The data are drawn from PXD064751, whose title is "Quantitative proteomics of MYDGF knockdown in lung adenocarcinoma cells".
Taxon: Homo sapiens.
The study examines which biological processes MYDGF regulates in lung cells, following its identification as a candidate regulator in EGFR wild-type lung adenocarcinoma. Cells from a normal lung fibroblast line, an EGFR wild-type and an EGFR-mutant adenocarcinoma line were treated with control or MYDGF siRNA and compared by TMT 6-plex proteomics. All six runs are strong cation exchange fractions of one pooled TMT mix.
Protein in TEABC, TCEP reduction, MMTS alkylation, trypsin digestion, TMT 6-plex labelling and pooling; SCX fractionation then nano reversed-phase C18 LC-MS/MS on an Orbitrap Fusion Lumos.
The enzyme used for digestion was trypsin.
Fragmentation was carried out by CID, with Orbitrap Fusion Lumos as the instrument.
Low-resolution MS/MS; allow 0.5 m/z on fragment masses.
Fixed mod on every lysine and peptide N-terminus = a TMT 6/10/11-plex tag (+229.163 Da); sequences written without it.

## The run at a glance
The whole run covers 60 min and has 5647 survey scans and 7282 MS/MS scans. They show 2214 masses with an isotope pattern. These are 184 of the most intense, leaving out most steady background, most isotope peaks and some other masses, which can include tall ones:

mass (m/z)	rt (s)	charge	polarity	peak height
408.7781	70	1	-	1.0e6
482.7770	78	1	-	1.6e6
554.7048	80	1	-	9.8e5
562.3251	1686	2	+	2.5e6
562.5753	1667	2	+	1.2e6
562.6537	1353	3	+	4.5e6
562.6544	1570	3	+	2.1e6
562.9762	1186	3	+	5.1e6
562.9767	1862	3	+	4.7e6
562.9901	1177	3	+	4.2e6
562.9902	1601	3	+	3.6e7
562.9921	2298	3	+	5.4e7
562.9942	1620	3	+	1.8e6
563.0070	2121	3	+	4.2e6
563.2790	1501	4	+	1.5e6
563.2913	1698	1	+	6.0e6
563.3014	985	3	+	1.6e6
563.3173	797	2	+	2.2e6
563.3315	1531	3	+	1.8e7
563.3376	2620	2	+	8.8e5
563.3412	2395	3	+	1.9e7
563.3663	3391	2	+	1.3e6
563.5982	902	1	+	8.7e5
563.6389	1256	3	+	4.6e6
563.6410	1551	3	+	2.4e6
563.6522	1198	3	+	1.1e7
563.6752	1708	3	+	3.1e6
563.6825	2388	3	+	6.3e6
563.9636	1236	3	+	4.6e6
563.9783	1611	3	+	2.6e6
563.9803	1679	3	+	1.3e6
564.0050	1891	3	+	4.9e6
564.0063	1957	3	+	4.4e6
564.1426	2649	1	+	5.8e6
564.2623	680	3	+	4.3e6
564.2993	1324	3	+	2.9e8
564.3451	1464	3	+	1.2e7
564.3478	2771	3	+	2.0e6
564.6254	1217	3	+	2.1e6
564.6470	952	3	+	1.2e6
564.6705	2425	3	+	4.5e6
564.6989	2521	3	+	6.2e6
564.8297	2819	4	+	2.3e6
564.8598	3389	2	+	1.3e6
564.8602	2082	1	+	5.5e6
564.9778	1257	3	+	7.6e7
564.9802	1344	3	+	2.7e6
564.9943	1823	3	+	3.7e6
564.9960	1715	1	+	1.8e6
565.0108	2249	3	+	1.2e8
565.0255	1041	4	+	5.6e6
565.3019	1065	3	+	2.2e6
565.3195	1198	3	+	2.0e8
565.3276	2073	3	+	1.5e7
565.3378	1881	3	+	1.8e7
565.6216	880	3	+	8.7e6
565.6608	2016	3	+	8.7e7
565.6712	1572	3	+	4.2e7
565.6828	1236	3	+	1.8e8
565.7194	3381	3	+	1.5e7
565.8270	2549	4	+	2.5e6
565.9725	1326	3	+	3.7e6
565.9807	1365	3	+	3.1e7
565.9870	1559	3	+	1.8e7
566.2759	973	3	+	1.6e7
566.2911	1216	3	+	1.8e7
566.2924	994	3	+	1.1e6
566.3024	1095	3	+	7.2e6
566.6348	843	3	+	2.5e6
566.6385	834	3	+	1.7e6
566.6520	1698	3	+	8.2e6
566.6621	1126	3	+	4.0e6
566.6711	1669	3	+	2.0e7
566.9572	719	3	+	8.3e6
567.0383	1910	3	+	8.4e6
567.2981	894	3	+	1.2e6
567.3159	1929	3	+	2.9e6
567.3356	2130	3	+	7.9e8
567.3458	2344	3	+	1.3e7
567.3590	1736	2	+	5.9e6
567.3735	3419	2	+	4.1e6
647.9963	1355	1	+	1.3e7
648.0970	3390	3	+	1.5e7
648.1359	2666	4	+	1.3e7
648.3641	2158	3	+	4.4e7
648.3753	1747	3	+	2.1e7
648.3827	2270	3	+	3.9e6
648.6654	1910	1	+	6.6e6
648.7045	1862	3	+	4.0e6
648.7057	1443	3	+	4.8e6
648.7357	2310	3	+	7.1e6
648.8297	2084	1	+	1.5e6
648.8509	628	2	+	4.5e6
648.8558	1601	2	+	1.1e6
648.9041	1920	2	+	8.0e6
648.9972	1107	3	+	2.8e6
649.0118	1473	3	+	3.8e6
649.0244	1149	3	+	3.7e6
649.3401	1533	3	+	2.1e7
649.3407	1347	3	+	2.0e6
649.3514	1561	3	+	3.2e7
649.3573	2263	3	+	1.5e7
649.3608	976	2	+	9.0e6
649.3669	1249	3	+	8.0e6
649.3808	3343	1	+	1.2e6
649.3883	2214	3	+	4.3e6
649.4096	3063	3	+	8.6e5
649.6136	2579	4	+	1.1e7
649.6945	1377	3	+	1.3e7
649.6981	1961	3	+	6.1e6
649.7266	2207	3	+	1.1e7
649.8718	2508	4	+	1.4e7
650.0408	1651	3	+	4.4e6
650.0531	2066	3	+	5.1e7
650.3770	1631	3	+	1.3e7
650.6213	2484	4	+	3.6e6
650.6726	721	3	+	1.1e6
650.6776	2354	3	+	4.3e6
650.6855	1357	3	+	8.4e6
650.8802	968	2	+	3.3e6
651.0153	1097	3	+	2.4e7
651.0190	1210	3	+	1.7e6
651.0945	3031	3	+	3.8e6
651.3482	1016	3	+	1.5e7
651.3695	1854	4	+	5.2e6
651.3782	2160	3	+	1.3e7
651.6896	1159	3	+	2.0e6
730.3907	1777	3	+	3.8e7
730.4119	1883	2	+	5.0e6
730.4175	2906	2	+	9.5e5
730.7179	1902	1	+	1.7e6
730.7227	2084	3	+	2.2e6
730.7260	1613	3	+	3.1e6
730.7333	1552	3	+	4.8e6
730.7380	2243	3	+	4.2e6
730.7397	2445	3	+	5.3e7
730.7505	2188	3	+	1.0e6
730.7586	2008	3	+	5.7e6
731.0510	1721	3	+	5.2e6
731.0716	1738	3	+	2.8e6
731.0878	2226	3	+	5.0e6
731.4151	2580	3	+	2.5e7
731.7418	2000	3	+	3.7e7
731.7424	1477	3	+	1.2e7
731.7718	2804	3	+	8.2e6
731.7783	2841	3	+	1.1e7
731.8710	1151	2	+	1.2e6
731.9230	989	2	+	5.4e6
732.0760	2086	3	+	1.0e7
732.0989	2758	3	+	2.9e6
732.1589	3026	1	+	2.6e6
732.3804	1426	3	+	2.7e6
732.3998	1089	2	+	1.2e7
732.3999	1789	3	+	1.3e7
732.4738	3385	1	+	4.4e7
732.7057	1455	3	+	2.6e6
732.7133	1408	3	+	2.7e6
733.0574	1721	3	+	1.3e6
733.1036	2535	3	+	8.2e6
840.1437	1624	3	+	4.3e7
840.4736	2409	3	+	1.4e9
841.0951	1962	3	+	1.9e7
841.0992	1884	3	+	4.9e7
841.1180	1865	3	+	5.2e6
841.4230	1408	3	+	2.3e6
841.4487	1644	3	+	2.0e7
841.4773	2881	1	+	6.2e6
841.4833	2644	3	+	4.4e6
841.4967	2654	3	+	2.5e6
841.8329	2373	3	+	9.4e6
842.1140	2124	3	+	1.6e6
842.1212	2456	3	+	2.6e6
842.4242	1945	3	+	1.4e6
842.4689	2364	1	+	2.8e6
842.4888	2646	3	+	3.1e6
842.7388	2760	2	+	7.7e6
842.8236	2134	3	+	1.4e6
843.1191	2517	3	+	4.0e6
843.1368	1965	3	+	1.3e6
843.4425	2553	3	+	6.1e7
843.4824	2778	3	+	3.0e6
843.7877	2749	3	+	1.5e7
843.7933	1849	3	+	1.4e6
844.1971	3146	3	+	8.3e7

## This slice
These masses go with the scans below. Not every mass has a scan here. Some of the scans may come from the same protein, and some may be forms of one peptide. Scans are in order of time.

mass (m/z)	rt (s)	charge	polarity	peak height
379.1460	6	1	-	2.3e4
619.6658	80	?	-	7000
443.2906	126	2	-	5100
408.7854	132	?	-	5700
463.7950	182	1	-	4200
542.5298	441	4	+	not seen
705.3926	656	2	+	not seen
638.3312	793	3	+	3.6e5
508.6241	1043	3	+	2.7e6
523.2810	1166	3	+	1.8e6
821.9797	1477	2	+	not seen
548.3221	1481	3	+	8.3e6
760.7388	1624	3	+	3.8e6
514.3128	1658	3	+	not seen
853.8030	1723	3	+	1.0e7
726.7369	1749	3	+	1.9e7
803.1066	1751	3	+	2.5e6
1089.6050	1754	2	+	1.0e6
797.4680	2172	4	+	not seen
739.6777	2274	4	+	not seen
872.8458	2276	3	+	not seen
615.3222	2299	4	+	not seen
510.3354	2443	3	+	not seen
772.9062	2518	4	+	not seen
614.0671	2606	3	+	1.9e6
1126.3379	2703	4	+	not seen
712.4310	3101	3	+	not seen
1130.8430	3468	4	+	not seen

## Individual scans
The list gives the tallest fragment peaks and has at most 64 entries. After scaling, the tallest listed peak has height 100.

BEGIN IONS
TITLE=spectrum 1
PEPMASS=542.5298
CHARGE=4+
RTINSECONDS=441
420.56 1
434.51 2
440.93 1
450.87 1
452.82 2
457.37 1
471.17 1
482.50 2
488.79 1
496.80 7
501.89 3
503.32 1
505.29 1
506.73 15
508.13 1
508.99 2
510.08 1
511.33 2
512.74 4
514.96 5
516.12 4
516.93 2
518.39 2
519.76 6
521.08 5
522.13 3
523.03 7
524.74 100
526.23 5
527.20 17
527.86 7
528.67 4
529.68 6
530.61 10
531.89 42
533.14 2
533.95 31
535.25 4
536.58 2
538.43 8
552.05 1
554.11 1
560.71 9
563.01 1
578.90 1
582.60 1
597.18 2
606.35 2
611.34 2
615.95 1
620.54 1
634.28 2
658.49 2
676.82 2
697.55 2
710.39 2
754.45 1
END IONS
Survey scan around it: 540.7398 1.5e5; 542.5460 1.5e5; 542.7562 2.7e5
Candidate: unidentified

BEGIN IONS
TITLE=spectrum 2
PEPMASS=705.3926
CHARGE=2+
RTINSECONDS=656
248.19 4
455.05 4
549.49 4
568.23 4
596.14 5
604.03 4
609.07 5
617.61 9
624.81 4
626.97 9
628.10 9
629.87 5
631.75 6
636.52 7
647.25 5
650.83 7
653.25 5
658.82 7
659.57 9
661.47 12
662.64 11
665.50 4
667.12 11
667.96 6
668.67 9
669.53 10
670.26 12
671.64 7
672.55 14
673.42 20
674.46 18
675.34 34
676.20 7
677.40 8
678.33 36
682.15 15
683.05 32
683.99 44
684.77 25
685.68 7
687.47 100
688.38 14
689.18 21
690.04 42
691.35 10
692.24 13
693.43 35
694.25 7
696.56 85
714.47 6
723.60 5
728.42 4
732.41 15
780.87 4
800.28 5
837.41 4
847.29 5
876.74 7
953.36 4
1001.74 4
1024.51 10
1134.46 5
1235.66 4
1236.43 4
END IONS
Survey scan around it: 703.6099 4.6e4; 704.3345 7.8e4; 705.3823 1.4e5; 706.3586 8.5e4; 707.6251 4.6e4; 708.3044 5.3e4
Candidate: RYETQVQTR (95%)
From: eIF-2-alpha kinase GCN2 (EIF2AK4, Q9P2K8)
Peak identities: {"b2": 549.49, "b3-NH3": 661.47, "b3": 678.33, "parent-H2O++": 696.56, "y6-H2O": 714.47, "y6": 732.41, "y8": 1024.51, "b7": 1134.46, "b8": 1235.66}

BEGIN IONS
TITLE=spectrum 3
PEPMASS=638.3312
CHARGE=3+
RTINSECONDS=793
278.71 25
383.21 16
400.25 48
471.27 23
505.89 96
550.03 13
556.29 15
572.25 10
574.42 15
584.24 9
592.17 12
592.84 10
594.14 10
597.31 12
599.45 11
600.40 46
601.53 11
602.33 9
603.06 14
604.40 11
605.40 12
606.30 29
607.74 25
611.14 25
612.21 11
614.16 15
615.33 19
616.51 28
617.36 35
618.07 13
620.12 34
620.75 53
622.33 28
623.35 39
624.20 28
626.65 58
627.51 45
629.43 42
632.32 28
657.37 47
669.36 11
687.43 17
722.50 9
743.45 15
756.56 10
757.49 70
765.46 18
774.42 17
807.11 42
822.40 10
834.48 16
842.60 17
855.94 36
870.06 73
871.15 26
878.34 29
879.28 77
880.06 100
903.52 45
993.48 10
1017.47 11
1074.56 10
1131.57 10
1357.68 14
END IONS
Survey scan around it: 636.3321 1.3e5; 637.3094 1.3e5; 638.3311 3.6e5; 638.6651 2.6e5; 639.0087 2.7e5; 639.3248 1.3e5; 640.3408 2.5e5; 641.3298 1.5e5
Candidate: AGLESSEGGGGPERPGAR (99%)
From: Stearoyl-CoA desaturase 5 (SCD5, Q86SK9)
Peak identities: {"y5++": 278.71, "y4-NH3": 383.21, "y4": 400.25, "b3": 471.27, "y11++": 505.89, "y5": 556.29, "b4": 600.40, "b4 iso1": 601.53, "y13++": 614.16, "y14++": 657.37, "b5-H2O": 669.36, "b5": 687.43, "b14++": 757.49, "y7-NH3": 765.46, "b6": 774.42, "y17++": 807.11, "y8-NH3": 822.40, "b16++": 834.48, "b17++": 870.06, "b7": 903.52, "b9": 1017.47, "b10": 1074.56, "b11": 1131.57, "b13": 1357.68}

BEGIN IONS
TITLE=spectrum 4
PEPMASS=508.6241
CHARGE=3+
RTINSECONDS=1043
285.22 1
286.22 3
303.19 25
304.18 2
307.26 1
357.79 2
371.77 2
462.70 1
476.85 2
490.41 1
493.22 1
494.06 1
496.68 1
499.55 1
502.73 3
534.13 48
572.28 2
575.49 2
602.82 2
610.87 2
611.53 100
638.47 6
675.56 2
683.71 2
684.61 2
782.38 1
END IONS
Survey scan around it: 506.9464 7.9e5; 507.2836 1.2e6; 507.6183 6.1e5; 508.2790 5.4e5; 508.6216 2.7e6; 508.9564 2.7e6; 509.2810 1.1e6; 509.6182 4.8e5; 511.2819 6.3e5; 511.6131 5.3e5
Candidate: NLREPIGPDQR (99%)
From: B-cell CLL/lymphoma 9 protein (BCL9, O00512)
Peak identities: {"y2-NH3": 286.22, "y2": 303.19, "b4++": 371.77, "b6++": 476.85, "parent-H2O+++": 502.73, "y9++": 534.13, "b9++": 611.53, "b10++": 675.56}

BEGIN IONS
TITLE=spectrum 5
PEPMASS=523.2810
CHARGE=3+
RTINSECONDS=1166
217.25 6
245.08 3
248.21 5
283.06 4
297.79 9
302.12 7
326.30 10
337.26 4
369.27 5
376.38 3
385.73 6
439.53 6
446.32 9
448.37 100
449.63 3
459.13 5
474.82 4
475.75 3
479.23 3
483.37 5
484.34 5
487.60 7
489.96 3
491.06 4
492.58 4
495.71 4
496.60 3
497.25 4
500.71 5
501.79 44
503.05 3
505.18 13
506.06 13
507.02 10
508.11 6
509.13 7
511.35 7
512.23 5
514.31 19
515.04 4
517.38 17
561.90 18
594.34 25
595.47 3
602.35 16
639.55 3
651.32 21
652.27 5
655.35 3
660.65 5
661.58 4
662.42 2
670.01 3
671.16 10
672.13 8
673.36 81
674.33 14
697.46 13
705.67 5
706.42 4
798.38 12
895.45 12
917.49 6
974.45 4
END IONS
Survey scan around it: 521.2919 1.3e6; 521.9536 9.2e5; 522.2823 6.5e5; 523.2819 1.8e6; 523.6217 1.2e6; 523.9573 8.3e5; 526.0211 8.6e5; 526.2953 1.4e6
Candidate: TDVGAPFGPQGHR (99%)
From: B-cell CLL/lymphoma 9 protein (BCL9, O00512)
Peak identities: {"y5++": 297.79, "y6++": 326.30, "y3": 369.27, "b6++": 385.73, "b2": 446.32, "y8++": 448.37, "y4": 497.25, "y11++": 561.90, "y5": 594.34, "y5 iso1": 595.47, "b4": 602.35, "y6": 651.32, "y6 iso1": 652.27, "b5-H2O": 655.35, "b5": 673.36, "b5 iso1": 674.33, "b12++": 697.46, "y7": 798.38, "y8": 895.45, "b7": 917.49, "b8": 974.45}

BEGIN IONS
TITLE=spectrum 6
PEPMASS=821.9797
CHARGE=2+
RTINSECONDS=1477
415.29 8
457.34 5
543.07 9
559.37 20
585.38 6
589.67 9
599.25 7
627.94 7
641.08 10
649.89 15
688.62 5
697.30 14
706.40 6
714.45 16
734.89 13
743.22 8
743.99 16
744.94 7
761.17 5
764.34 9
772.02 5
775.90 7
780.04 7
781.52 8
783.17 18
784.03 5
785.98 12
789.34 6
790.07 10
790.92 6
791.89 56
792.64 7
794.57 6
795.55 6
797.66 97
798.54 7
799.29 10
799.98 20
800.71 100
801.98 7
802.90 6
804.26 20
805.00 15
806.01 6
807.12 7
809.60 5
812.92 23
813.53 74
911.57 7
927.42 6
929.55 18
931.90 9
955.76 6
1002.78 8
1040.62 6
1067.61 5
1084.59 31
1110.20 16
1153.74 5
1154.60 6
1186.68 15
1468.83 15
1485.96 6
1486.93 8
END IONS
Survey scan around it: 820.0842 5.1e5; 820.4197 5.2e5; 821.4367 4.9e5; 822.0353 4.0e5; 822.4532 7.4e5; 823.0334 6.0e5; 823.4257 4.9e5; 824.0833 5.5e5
Candidate: ARQEQLELTLGR (99%)
From: Microtubule-actin cross-linking factor 1, isoforms 1/2/3/4/5 (MACF1, Q9UPN3)
Peak identities: {"b2": 457.34, "b7++": 543.07, "y5": 559.37, "b3": 585.38, "b9++": 649.89, "b4-NH3": 697.30, "b4": 714.45, "b11++": 734.89, "parent-H2O++": 812.92, "y8-H2O": 911.57, "y8": 929.55, "y9-H2O": 1040.62, "b7-NH3": 1067.61, "b7": 1084.59, "y10": 1186.68, "b11": 1468.83}

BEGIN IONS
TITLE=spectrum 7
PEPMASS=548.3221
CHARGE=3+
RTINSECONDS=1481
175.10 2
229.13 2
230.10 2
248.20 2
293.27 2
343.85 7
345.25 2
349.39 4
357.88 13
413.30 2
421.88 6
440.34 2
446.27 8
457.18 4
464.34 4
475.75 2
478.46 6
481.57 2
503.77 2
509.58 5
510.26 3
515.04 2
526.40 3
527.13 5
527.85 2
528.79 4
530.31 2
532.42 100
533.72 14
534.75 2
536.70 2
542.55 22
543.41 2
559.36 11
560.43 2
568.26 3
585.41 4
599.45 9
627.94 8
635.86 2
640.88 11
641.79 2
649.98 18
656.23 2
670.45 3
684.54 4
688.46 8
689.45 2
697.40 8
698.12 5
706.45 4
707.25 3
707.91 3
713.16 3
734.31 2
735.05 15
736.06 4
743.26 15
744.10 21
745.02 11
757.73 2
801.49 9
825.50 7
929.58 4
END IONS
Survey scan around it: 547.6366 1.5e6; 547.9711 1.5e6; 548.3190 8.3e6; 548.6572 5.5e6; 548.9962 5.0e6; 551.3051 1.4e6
The same neutral mass as scan 6, at another charge and at about the same time. Recurring here: that scan's b2, b3, b9++, b11++, y5 and y8.
Candidate: ARQEQLELTLGR (99%)
From: Microtubule-actin cross-linking factor 1, isoforms 1/2/3/4/5 (MACF1, Q9UPN3)
Peak identities: {"y1": 175.10, "y3": 345.25, "b4++": 357.88, "y4": 446.27, "b2": 457.18, "b6++": 478.46, "b7-H2O++": 533.72, "parent-H2O+++": 542.55, "y5": 559.36, "y5 iso1": 560.43, "b3": 585.41, "b8++": 599.45, "b9-H2O++": 640.88, "b9++": 649.98, "y6": 688.46, "y6 iso1": 689.45, "b4-NH3 or b10-H2O++": 697.40, "b10++": 706.45, "b11++": 735.05, "y7": 801.49, "b5-NH3": 825.50, "y8": 929.58}

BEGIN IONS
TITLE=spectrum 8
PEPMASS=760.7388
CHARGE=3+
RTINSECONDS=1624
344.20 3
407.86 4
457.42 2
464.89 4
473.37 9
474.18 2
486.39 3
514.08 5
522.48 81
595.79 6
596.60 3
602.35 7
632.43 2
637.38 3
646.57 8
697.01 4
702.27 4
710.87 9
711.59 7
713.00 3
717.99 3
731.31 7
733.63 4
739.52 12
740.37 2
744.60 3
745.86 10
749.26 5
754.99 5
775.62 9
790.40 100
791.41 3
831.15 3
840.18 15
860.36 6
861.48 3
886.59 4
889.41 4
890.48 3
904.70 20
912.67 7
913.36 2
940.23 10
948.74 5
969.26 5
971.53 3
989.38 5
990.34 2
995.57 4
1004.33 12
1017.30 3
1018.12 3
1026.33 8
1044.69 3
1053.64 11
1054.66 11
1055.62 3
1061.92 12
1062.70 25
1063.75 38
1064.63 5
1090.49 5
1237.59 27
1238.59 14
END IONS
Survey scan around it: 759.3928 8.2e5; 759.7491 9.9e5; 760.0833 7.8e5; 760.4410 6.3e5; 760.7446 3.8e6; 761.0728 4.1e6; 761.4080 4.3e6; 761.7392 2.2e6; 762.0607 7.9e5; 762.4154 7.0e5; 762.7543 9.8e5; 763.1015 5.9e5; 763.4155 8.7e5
Candidate: NIKNDFTEEEEAQVR (99%)
From: S-phase kinase-associated protein 1 (SKP1, P63208)
Peak identities: {"b1": 344.20, "b2": 457.42, "y4": 473.37, "y4 iso1": 474.18, "b5++": 522.48, "y5": 602.35, "b8++": 710.87, "y6": 731.31, "b9++": 775.62, "b10++": 840.18, "y7": 860.36, "y7 iso1": 861.48, "b11++": 904.70, "y13++": 912.67, "b12++": 940.23, "y14++": 969.26, "y8": 989.38, "y8 iso1": 990.34, "b13++": 1004.33, "b14++": 1053.64, "y9": 1090.49, "y10": 1237.59, "y10 iso1": 1238.59}

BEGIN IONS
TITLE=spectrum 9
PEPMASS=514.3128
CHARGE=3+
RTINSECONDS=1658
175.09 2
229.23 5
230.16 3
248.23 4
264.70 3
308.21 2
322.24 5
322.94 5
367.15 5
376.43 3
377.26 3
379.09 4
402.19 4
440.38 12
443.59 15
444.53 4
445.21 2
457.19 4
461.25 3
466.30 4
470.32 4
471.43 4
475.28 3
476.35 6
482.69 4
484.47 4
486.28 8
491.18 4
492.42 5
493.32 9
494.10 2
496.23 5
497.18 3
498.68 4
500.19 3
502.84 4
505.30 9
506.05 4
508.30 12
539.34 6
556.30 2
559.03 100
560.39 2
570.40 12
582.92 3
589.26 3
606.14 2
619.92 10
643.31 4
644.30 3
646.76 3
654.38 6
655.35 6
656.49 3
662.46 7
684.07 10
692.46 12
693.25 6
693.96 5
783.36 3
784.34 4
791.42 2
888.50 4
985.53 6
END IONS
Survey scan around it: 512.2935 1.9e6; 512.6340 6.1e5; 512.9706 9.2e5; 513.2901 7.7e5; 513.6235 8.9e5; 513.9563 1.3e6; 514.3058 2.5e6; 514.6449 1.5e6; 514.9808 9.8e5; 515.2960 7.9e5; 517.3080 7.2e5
Candidate: ARVPPEFLVQR (99%)
From: Mannosyl-oligosaccharide glucosidase (MOGS, Q13724)
Peak identities: {"y1": 175.09, "y3": 402.19, "b6++": 440.38, "b2": 457.19, "y8++": 493.32, "parent-H2O+++": 508.30, "b3": 556.30, "b8++": 570.40, "b9++": 619.92, "y5": 662.46, "b10++": 684.07, "y6": 791.42, "y7": 888.50, "y8": 985.53}

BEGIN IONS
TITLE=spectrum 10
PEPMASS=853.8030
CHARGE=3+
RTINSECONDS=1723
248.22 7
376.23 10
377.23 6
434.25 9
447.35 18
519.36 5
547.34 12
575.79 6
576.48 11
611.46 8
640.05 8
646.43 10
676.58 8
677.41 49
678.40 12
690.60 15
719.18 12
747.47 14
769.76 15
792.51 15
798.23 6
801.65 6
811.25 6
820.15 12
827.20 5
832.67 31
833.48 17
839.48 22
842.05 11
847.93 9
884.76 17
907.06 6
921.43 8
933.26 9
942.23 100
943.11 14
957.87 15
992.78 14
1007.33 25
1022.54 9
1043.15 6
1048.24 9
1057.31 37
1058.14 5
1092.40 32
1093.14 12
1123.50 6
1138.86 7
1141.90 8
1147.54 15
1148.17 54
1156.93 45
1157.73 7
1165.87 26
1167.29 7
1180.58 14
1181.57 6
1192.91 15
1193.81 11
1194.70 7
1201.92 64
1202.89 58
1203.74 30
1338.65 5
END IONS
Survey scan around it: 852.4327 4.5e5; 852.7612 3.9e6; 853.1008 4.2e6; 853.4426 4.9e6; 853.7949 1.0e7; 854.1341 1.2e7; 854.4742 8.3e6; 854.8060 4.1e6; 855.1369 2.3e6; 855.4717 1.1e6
Candidate: no reliable match

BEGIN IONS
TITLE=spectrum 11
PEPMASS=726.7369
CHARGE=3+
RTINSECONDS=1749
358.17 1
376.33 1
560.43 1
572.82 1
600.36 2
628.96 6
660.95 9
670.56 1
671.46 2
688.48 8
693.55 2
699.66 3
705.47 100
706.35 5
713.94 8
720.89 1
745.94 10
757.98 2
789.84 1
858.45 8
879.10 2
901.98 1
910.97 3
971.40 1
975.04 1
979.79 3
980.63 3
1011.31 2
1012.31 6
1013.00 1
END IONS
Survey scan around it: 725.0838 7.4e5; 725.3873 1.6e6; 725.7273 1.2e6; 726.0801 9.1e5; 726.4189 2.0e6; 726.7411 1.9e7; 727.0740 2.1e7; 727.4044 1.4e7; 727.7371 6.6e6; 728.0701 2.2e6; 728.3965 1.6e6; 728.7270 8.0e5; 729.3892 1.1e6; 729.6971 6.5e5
Candidate: QLEEELRTM[Oxidation]DQALK (99%)
From: Isoform 2 of Tropomyosin beta chain (TPM2, P07951-2) (or a close relative)
Peak identities: {"b3": 600.36, "y9++": 660.95, "y4-NH3": 671.46, "y4": 688.48, "b10++": 745.94, "b5": 858.45, "y13++": 910.97}

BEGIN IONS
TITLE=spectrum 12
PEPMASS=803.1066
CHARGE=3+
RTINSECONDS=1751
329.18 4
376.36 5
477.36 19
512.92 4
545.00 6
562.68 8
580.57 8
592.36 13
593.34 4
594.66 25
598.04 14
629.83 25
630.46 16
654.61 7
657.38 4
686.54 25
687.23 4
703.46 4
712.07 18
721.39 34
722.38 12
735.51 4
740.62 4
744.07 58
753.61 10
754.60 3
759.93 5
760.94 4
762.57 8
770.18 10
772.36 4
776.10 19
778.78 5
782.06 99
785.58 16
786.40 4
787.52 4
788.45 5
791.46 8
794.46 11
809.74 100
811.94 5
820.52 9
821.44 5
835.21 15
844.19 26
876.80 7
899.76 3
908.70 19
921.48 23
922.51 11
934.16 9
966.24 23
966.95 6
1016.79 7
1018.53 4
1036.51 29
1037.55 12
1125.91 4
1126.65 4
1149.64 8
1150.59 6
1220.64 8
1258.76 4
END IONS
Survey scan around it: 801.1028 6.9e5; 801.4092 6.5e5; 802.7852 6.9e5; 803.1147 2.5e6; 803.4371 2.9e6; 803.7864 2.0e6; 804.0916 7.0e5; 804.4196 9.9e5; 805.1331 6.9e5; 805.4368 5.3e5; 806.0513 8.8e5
Candidate: VRGDVGM[Oxidation]AGVAIDTVEDTK (99%)
From: Methylmalonyl-CoA mutase, mitochondrial (MMUT, P22033)
Peak identities: {"y1": 376.36, "y2": 477.36, "b9++": 545.00, "y3": 592.36, "y3 iso1": 593.34, "b10++": 594.66, "b11++": 629.83, "b4": 657.38, "b12++": 686.54, "y4-H2O": 703.46, "y4": 721.39, "y4 iso1": 722.38, "b13++": 744.07, "b14-H2O++": 785.58, "b14++": 794.46, "y5": 820.52, "y5 iso1": 821.44, "b15++": 844.19, "b16++": 908.70, "y6": 921.48, "y6 iso1": 922.51, "b17++": 966.24, "y7-H2O": 1018.53, "y7": 1036.51, "y7 iso1": 1037.55, "y8": 1149.64, "y8 iso1": 1150.59, "y9": 1220.64, "b11": 1258.76}

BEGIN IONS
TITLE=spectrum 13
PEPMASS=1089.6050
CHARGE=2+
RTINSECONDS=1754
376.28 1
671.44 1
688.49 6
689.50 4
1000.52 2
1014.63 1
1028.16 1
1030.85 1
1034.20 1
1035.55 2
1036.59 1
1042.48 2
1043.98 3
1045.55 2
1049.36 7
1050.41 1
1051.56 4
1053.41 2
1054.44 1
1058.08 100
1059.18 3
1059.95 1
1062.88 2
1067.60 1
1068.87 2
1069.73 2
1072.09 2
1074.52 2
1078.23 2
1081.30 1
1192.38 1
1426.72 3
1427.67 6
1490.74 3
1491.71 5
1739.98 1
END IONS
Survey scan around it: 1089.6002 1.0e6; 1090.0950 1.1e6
Candidate: QLEEELRTM[Oxidation]DQALK (60%)
From: Isoform 2 of Tropomyosin beta chain (TPM2, P07951-2) (or a close relative), if the peptide is right
Peak identities: {"y1": 376.28, "y4": 688.49, "y7": 1051.56, "b10": 1490.74}

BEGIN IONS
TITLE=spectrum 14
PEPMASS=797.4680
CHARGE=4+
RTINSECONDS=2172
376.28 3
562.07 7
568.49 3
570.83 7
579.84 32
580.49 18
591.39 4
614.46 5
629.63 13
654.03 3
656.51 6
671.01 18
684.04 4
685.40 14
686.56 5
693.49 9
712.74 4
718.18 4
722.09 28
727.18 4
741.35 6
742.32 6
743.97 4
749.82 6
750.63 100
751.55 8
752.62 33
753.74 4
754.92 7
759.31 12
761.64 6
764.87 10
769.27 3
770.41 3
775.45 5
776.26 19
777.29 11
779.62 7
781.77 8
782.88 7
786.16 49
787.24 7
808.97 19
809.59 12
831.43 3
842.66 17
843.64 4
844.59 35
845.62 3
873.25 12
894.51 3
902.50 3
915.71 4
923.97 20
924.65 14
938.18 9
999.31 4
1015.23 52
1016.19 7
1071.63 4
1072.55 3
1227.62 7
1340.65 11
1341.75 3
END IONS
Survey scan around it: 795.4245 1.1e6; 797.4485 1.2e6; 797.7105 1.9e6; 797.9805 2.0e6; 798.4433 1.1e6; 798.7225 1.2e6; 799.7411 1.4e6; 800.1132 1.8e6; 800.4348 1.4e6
Candidate: VGTVVTPDNDIYIAGGQVPLKNTK (99%)
From: Kelch repeat and BTB domain-containing protein 2 (KBTBD2, Q8IY47)
Peak identities: {"y1": 376.28, "y6++": 579.84, "y3": 591.39, "y7++": 629.63, "b11++": 671.01, "b5": 685.40, "b5 iso1": 686.56, "y8++": 693.49, "y9++": 722.09, "y10++": 750.63, "b12++": 752.62, "y11++ or b6": 786.16, "b13++": 808.97, "y12++": 842.66, "b14++": 844.59, "b15++": 873.25, "y13++": 923.97, "b18++": 1015.23, "b10": 1227.62, "b11": 1340.65, "b11 iso1": 1341.75}

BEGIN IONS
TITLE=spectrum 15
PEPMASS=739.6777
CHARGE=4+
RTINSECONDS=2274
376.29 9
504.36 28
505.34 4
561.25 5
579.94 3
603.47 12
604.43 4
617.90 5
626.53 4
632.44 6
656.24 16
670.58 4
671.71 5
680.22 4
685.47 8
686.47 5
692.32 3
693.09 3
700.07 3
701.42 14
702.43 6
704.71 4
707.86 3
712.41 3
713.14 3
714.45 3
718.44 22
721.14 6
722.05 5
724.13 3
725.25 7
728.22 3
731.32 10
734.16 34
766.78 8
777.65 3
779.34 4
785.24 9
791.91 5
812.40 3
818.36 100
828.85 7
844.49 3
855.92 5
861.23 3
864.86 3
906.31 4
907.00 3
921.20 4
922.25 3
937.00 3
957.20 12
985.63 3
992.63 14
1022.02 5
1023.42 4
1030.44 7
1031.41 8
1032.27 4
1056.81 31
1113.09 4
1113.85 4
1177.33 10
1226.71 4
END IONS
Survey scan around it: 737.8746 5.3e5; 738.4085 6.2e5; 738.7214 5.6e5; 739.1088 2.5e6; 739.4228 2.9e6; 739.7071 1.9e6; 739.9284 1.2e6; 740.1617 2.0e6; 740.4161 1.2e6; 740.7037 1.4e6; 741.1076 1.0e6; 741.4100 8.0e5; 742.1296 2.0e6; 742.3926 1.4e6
Candidate: LM[Oxidation]ALGPIRLEQDQTTAQLQVQK (99%)
From: Microtubule-actin cross-linking factor 1, isoforms 1/2/3/4/5 (MACF1, Q9UPN3)
Peak identities: {"y1": 376.29, "y2": 504.36, "y2 iso1": 505.34, "b3": 561.25, "y3": 603.47, "y3 iso1": 604.43, "b5 or y4": 731.32, "b11++": 734.16, "y5": 844.49, "b15++": 957.20, "b16++": 992.63, "b17++": 1056.81, "b19++": 1177.33, "b20++": 1226.71}

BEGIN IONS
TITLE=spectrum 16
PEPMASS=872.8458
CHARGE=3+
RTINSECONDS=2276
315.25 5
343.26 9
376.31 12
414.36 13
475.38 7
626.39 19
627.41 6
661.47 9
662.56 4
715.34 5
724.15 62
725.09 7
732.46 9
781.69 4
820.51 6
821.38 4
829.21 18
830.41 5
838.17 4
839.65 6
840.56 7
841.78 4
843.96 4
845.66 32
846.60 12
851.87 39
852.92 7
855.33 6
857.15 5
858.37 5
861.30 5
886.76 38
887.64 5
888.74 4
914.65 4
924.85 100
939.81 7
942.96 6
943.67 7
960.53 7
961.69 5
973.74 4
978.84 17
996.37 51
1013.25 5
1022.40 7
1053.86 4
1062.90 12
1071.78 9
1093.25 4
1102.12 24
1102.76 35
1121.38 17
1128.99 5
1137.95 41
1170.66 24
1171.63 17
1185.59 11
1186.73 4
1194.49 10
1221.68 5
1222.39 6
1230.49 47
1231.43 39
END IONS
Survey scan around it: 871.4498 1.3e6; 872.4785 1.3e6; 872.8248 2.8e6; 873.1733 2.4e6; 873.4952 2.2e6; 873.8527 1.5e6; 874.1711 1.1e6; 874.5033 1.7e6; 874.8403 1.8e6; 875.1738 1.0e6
Candidate: IAPDLTSQDKEDIASVVK (99%)
From: Dihydroorotate dehydrogenase (quinone), mitochondrial (DHODH, Q02127)
Peak identities: {"a1": 315.25, "b1": 343.26, "y1": 376.31, "b2": 414.36, "y2": 475.38, "b4": 626.39, "b4 iso1": 627.41, "y4": 661.47, "y4 iso1": 662.56, "y9++": 724.15, "y5": 732.46, "y10++": 781.69, "b11++": 829.21, "b6": 840.56, "y6 or y11++": 845.66, "b12++": 886.76, "b13++": 942.96, "y7": 960.53, "y7 iso1": 961.69, "b14++": 978.84, "y14++": 996.37, "y15++": 1053.86, "b16-H2O++": 1062.90, "b16++": 1071.78, "y16++": 1102.12, "b17++": 1121.38, "y17++": 1137.95, "b9": 1170.66, "b9 iso1": 1171.63}

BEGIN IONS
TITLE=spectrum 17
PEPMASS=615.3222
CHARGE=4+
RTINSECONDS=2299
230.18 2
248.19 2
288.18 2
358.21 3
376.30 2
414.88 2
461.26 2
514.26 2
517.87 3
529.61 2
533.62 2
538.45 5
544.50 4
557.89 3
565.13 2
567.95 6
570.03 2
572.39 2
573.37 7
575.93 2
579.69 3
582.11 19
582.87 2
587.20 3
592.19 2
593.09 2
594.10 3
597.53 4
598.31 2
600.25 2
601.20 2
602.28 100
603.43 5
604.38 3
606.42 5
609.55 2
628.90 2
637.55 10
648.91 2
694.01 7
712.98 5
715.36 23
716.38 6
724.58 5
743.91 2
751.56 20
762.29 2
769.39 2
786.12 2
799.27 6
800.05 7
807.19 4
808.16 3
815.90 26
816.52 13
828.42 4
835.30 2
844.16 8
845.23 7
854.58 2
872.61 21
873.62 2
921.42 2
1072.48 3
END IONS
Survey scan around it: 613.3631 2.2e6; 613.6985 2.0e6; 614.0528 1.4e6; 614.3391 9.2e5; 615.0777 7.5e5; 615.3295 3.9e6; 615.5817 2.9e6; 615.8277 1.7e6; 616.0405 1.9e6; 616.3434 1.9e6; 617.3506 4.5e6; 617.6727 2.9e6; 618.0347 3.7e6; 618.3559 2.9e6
Candidate: DAEGILEDLQSYRGAGHEIR (99%)
From: CYFIP-related Rac1 interactor B (CYRIB, Q9NUQ9)
Peak identities: {"y10++": 573.37, "y15+++": 582.11, "b4": 602.28, "b4 iso1": 603.43, "y11++": 637.55, "y12++": 694.01, "b5": 715.36, "b5 iso1": 716.38, "y13++": 751.56, "y14++": 815.90, "b6": 828.42, "y15++": 872.61, "b8": 1072.48}

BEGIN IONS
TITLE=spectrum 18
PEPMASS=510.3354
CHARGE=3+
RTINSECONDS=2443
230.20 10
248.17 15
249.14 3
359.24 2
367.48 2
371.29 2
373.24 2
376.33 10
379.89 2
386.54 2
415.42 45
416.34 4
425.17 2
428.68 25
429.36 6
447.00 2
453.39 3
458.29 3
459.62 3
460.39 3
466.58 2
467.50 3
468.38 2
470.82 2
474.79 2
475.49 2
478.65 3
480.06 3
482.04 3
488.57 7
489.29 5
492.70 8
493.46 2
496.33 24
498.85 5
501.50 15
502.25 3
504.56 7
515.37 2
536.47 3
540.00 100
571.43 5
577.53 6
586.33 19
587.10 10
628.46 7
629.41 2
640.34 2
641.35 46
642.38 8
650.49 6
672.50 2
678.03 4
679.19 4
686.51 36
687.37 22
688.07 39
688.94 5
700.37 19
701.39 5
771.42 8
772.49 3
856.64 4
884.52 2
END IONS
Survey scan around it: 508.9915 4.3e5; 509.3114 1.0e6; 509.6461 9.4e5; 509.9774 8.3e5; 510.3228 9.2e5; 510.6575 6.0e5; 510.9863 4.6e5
Candidate: EVIEALLRK (98%)
From: Ras association domain-containing protein 1 (RASSF1, Q9NS23)
Peak identities: {"y1": 376.33, "y4++": 379.89, "y5++": 415.42, "b2": 458.29, "y7++": 536.47, "b3": 571.43, "y8++": 586.33, "b4": 700.37, "b4 iso1": 701.39, "b5": 771.42, "b5 iso1": 772.49, "b6": 884.52}

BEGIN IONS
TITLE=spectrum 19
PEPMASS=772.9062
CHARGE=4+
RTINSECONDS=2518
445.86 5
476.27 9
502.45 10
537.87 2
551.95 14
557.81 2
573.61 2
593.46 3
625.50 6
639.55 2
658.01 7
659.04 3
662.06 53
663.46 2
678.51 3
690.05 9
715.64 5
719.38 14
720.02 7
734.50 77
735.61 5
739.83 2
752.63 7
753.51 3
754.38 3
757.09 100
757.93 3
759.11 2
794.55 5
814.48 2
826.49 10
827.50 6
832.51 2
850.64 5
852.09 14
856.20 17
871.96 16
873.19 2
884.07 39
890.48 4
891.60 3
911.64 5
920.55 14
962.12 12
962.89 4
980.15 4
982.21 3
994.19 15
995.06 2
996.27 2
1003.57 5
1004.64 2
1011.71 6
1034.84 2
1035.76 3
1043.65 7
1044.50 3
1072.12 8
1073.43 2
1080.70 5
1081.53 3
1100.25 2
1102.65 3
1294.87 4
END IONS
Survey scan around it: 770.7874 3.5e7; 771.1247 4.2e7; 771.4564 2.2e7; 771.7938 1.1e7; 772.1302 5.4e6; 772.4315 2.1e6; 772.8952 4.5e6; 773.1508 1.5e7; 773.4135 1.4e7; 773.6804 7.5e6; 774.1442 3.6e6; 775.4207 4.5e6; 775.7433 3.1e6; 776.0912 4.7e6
Candidate: RDYLLLVM[Oxidation]EGTDDGRLLEYDTVTR (99%)
From: Adipocyte plasma membrane-associated protein (APMAP, Q9HDC9)
Peak identities: {"y4": 476.27, "b6++": 502.45, "b7++ or y14+++": 551.95, "y11++": 662.06, "b9++": 690.05, "y12++": 719.38, "b12++": 826.49, "y15++": 856.20, "b20+++": 871.96, "b13++": 884.07, "b5": 890.48, "b5 iso1": 891.60, "y16++": 920.55, "y17++": 994.19, "b6": 1003.57, "b6 iso1": 1004.64, "y18++": 1043.65, "y19++": 1100.25, "b7": 1102.65, "y22++": 1294.87}

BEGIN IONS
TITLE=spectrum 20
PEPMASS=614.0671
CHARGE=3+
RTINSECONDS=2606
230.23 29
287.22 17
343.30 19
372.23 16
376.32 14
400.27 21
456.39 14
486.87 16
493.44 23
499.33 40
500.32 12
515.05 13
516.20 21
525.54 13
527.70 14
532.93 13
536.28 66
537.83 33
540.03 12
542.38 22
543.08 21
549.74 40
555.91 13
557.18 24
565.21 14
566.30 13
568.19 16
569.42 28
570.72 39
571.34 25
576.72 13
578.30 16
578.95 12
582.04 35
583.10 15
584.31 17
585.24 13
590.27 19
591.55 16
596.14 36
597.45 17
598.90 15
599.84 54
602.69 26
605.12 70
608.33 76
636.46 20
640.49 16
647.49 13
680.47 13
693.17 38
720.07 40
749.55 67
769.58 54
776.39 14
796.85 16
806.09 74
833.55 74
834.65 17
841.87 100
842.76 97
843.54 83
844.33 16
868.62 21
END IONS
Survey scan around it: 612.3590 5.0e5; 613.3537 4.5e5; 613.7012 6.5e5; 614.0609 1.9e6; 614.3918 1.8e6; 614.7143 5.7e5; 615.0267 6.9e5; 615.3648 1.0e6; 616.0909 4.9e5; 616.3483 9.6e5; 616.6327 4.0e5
Candidate: IIIAEVVNKINR (98%)
From: Unconventional myosin-Ib (MYO1B, O43795)
Peak identities: {"b1": 343.30, "b2": 456.39, "y6++": 486.87, "y7++": 536.28, "b3": 569.42, "parent-H2O+++": 608.33, "y9++": 636.46, "b4": 640.49, "y10++": 693.17, "b9++": 720.07, "y11++": 749.55, "b5": 769.58, "b11++": 833.55, "b6": 868.62}

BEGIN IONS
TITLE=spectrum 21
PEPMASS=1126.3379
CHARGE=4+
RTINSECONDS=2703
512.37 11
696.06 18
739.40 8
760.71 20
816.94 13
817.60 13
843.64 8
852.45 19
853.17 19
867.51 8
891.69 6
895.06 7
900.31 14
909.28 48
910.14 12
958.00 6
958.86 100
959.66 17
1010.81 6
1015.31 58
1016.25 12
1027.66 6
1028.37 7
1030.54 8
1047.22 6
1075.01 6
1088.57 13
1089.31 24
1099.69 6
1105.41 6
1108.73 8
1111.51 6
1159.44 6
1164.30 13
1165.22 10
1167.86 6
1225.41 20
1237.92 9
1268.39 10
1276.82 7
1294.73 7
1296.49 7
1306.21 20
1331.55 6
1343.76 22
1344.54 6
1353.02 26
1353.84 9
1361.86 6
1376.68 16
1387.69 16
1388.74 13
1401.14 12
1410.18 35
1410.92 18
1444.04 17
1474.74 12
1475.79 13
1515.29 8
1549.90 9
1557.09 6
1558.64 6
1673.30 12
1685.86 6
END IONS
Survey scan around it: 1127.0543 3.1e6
Candidate: QVFAENKDEIALVLFGTDGTD[Dehydrated]NPLSGGDQYQNITVHR (40%); alternatively QVFAENKDEIALVLFGTDGT[Dehydrated]DNPLSGGDQYQNITVHR (30%); alternatively QVFAENKDEIALVLFGTD[Dehydrated]GTDNPLSGGDQYQNITVHR (10%)
Localization is not certain.
From: X-ray repair cross-complementing protein 5 (XRCC5, P13010), if the peptide is right
Peak identities for the first candidate: {"y4": 512.37, "b8++": 696.06, "y6": 739.40, "b9++": 760.71, "b10++": 816.94, "b11++": 852.45, "y7": 867.51, "b12++": 909.28, "b13++": 958.86, "b14++": 1015.31, "y19++": 1027.66, "y8": 1030.54, "b15++": 1088.57, "y22++": 1164.30, "b17++": 1167.86, "b18++": 1225.41, "y23++": 1237.92, "y33+++": 1276.82, "y25++ or b21-H2O++": 1343.76, "b21++": 1353.02, "y12": 1387.69, "y12 iso1": 1388.74, "b22++": 1410.18, "y13": 1474.74, "y13 iso1": 1475.79, "y29++": 1557.09, "b25++": 1558.64, "b28++": 1673.30, "b11-H2O": 1685.86}

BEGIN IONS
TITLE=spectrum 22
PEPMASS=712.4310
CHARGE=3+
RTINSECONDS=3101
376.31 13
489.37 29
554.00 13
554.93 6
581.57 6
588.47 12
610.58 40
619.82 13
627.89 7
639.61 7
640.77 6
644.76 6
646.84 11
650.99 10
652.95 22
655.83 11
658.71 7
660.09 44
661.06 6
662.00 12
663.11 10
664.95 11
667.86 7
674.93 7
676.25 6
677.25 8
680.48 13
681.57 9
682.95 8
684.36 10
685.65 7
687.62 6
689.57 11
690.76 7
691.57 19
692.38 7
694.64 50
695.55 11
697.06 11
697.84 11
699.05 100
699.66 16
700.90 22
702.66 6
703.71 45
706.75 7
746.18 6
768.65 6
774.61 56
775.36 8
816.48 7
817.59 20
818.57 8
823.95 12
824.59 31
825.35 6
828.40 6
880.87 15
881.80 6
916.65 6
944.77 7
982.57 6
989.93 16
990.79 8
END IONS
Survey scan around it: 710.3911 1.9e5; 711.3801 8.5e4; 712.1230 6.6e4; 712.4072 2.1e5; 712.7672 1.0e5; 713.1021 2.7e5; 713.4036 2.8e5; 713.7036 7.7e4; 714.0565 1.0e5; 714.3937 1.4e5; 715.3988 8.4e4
Candidate: VREIMTFLVNDVLK (95%)
From: Abnormal spindle-like microcephaly-associated protein (ASPM, Q8IZT6)
Peak identities: {"y1": 376.31, "y2": 489.37, "b7++": 554.00, "y3": 588.47, "b8++": 610.58, "y9++": 639.61, "b9-H2O++": 650.99, "b9++": 660.09, "b11++": 774.61, "y5": 817.59, "y5 iso1": 818.57, "b12++": 823.95, "b13++": 880.87, "y6": 916.65}

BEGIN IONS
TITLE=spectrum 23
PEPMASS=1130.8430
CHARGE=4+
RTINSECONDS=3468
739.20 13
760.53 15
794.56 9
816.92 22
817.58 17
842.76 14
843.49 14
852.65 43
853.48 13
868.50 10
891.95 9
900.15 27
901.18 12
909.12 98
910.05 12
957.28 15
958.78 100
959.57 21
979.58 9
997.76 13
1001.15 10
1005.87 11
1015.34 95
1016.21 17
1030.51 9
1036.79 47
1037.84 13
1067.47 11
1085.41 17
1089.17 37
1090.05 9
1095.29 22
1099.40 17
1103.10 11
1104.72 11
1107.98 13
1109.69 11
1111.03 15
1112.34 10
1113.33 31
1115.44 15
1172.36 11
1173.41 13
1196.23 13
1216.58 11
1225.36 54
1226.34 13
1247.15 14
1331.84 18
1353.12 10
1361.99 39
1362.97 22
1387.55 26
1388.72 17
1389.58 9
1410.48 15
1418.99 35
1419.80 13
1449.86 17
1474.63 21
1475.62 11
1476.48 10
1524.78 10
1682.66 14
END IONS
Candidate: QVFAENKDEIALVLFGTDGTDNPLSGGDQYQNITVHR (99%)
From: X-ray repair cross-complementing protein 5 (XRCC5, P13010)
Peak identities: {"b9++": 760.53, "y14++": 794.56, "b10++": 816.92, "b11++": 852.65, "y16++ or b12-H2O++": 900.15, "b12++": 909.12, "b13++": 958.78, "b14++": 1015.34, "y8": 1030.51, "y19++": 1036.79, "y22++": 1173.41, "b18++": 1225.36, "b21++": 1361.99, "y12": 1387.55, "y12 iso1": 1388.72, "b22++": 1418.99, "y13": 1474.63, "y13 iso1": 1475.62}

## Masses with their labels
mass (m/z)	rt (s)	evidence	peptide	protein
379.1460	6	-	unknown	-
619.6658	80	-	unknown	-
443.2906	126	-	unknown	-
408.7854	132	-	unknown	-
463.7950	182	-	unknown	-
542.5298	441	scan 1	unknown	-
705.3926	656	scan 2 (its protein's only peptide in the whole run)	RYETQVQTR	EIF2AK4 (rests on one peptide)
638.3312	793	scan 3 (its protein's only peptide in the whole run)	AGLESSEGGGGPERPGAR	SCD5 (rests on one peptide)
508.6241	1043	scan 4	NLREPIGPDQR	BCL9
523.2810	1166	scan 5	TDVGAPFGPQGHR	BCL9
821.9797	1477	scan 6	ARQEQLELTLGR	MACF1
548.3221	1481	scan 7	ARQEQLELTLGR	MACF1
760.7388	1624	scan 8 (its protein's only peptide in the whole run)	NIKNDFTEEEEAQVR	SKP1 (rests on one peptide)
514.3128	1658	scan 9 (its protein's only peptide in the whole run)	ARVPPEFLVQR	MOGS (rests on one peptide)
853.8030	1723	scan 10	unknown	-
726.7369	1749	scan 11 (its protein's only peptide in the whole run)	QLEEELRTM[Oxidation]DQALK	TPM2 (or a close relative) (rests on one peptide)
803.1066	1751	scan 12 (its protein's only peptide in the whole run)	VRGDVGM[Oxidation]AGVAIDTVEDTK	MMUT (rests on one peptide)
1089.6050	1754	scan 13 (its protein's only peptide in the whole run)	QLEEELRTM[Oxidation]DQALK (uncertain)	TPM2 (or a close relative), if the peptide is right (rests on one peptide)
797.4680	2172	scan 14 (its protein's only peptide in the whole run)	VGTVVTPDNDIYIAGGQVPLKNTK	KBTBD2 (rests on one peptide)
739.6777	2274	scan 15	LM[Oxidation]ALGPIRLEQDQTTAQLQVQK	MACF1
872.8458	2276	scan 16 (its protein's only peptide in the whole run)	IAPDLTSQDKEDIASVVK	DHODH (rests on one peptide)
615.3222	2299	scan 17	DAEGILEDLQSYRGAGHEIR	CYRIB
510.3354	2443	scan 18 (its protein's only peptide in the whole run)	EVIEALLRK	RASSF1 (rests on one peptide)
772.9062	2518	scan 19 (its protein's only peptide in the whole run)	RDYLLLVM[Oxidation]EGTDDGRLLEYDTVTR	APMAP (rests on one peptide)
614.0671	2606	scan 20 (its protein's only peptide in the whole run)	IIIAEVVNKINR	MYO1B (rests on one peptide)
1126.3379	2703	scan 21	QVFAENKDEIALVLFGTDGTD[Dehydrated]NPLSGGDQYQNITVHR (only a guess)	XRCC5, if the peptide is right
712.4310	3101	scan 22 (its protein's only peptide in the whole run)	VREIMTFLVNDVLK	ASPM (rests on one peptide)
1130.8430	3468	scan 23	QVFAENKDEIALVLFGTDGTDNPLSGGDQYQNITVHR	XRCC5

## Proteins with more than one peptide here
- Scans 4 and 5: 2 peptides of B-cell CLL/lymphoma 9 protein (BCL9, O00512). These scans cover residues 424-436 and 799-809 of its 1426 residues.
- Scans 6, 7 and 15: 2 peptides of Microtubule-actin cross-linking factor 1, isoforms 1/2/3/4/5 (MACF1, Q9UPN3). These scans cover residues 5223-5234 and 5694-5715 of its 7388 residues.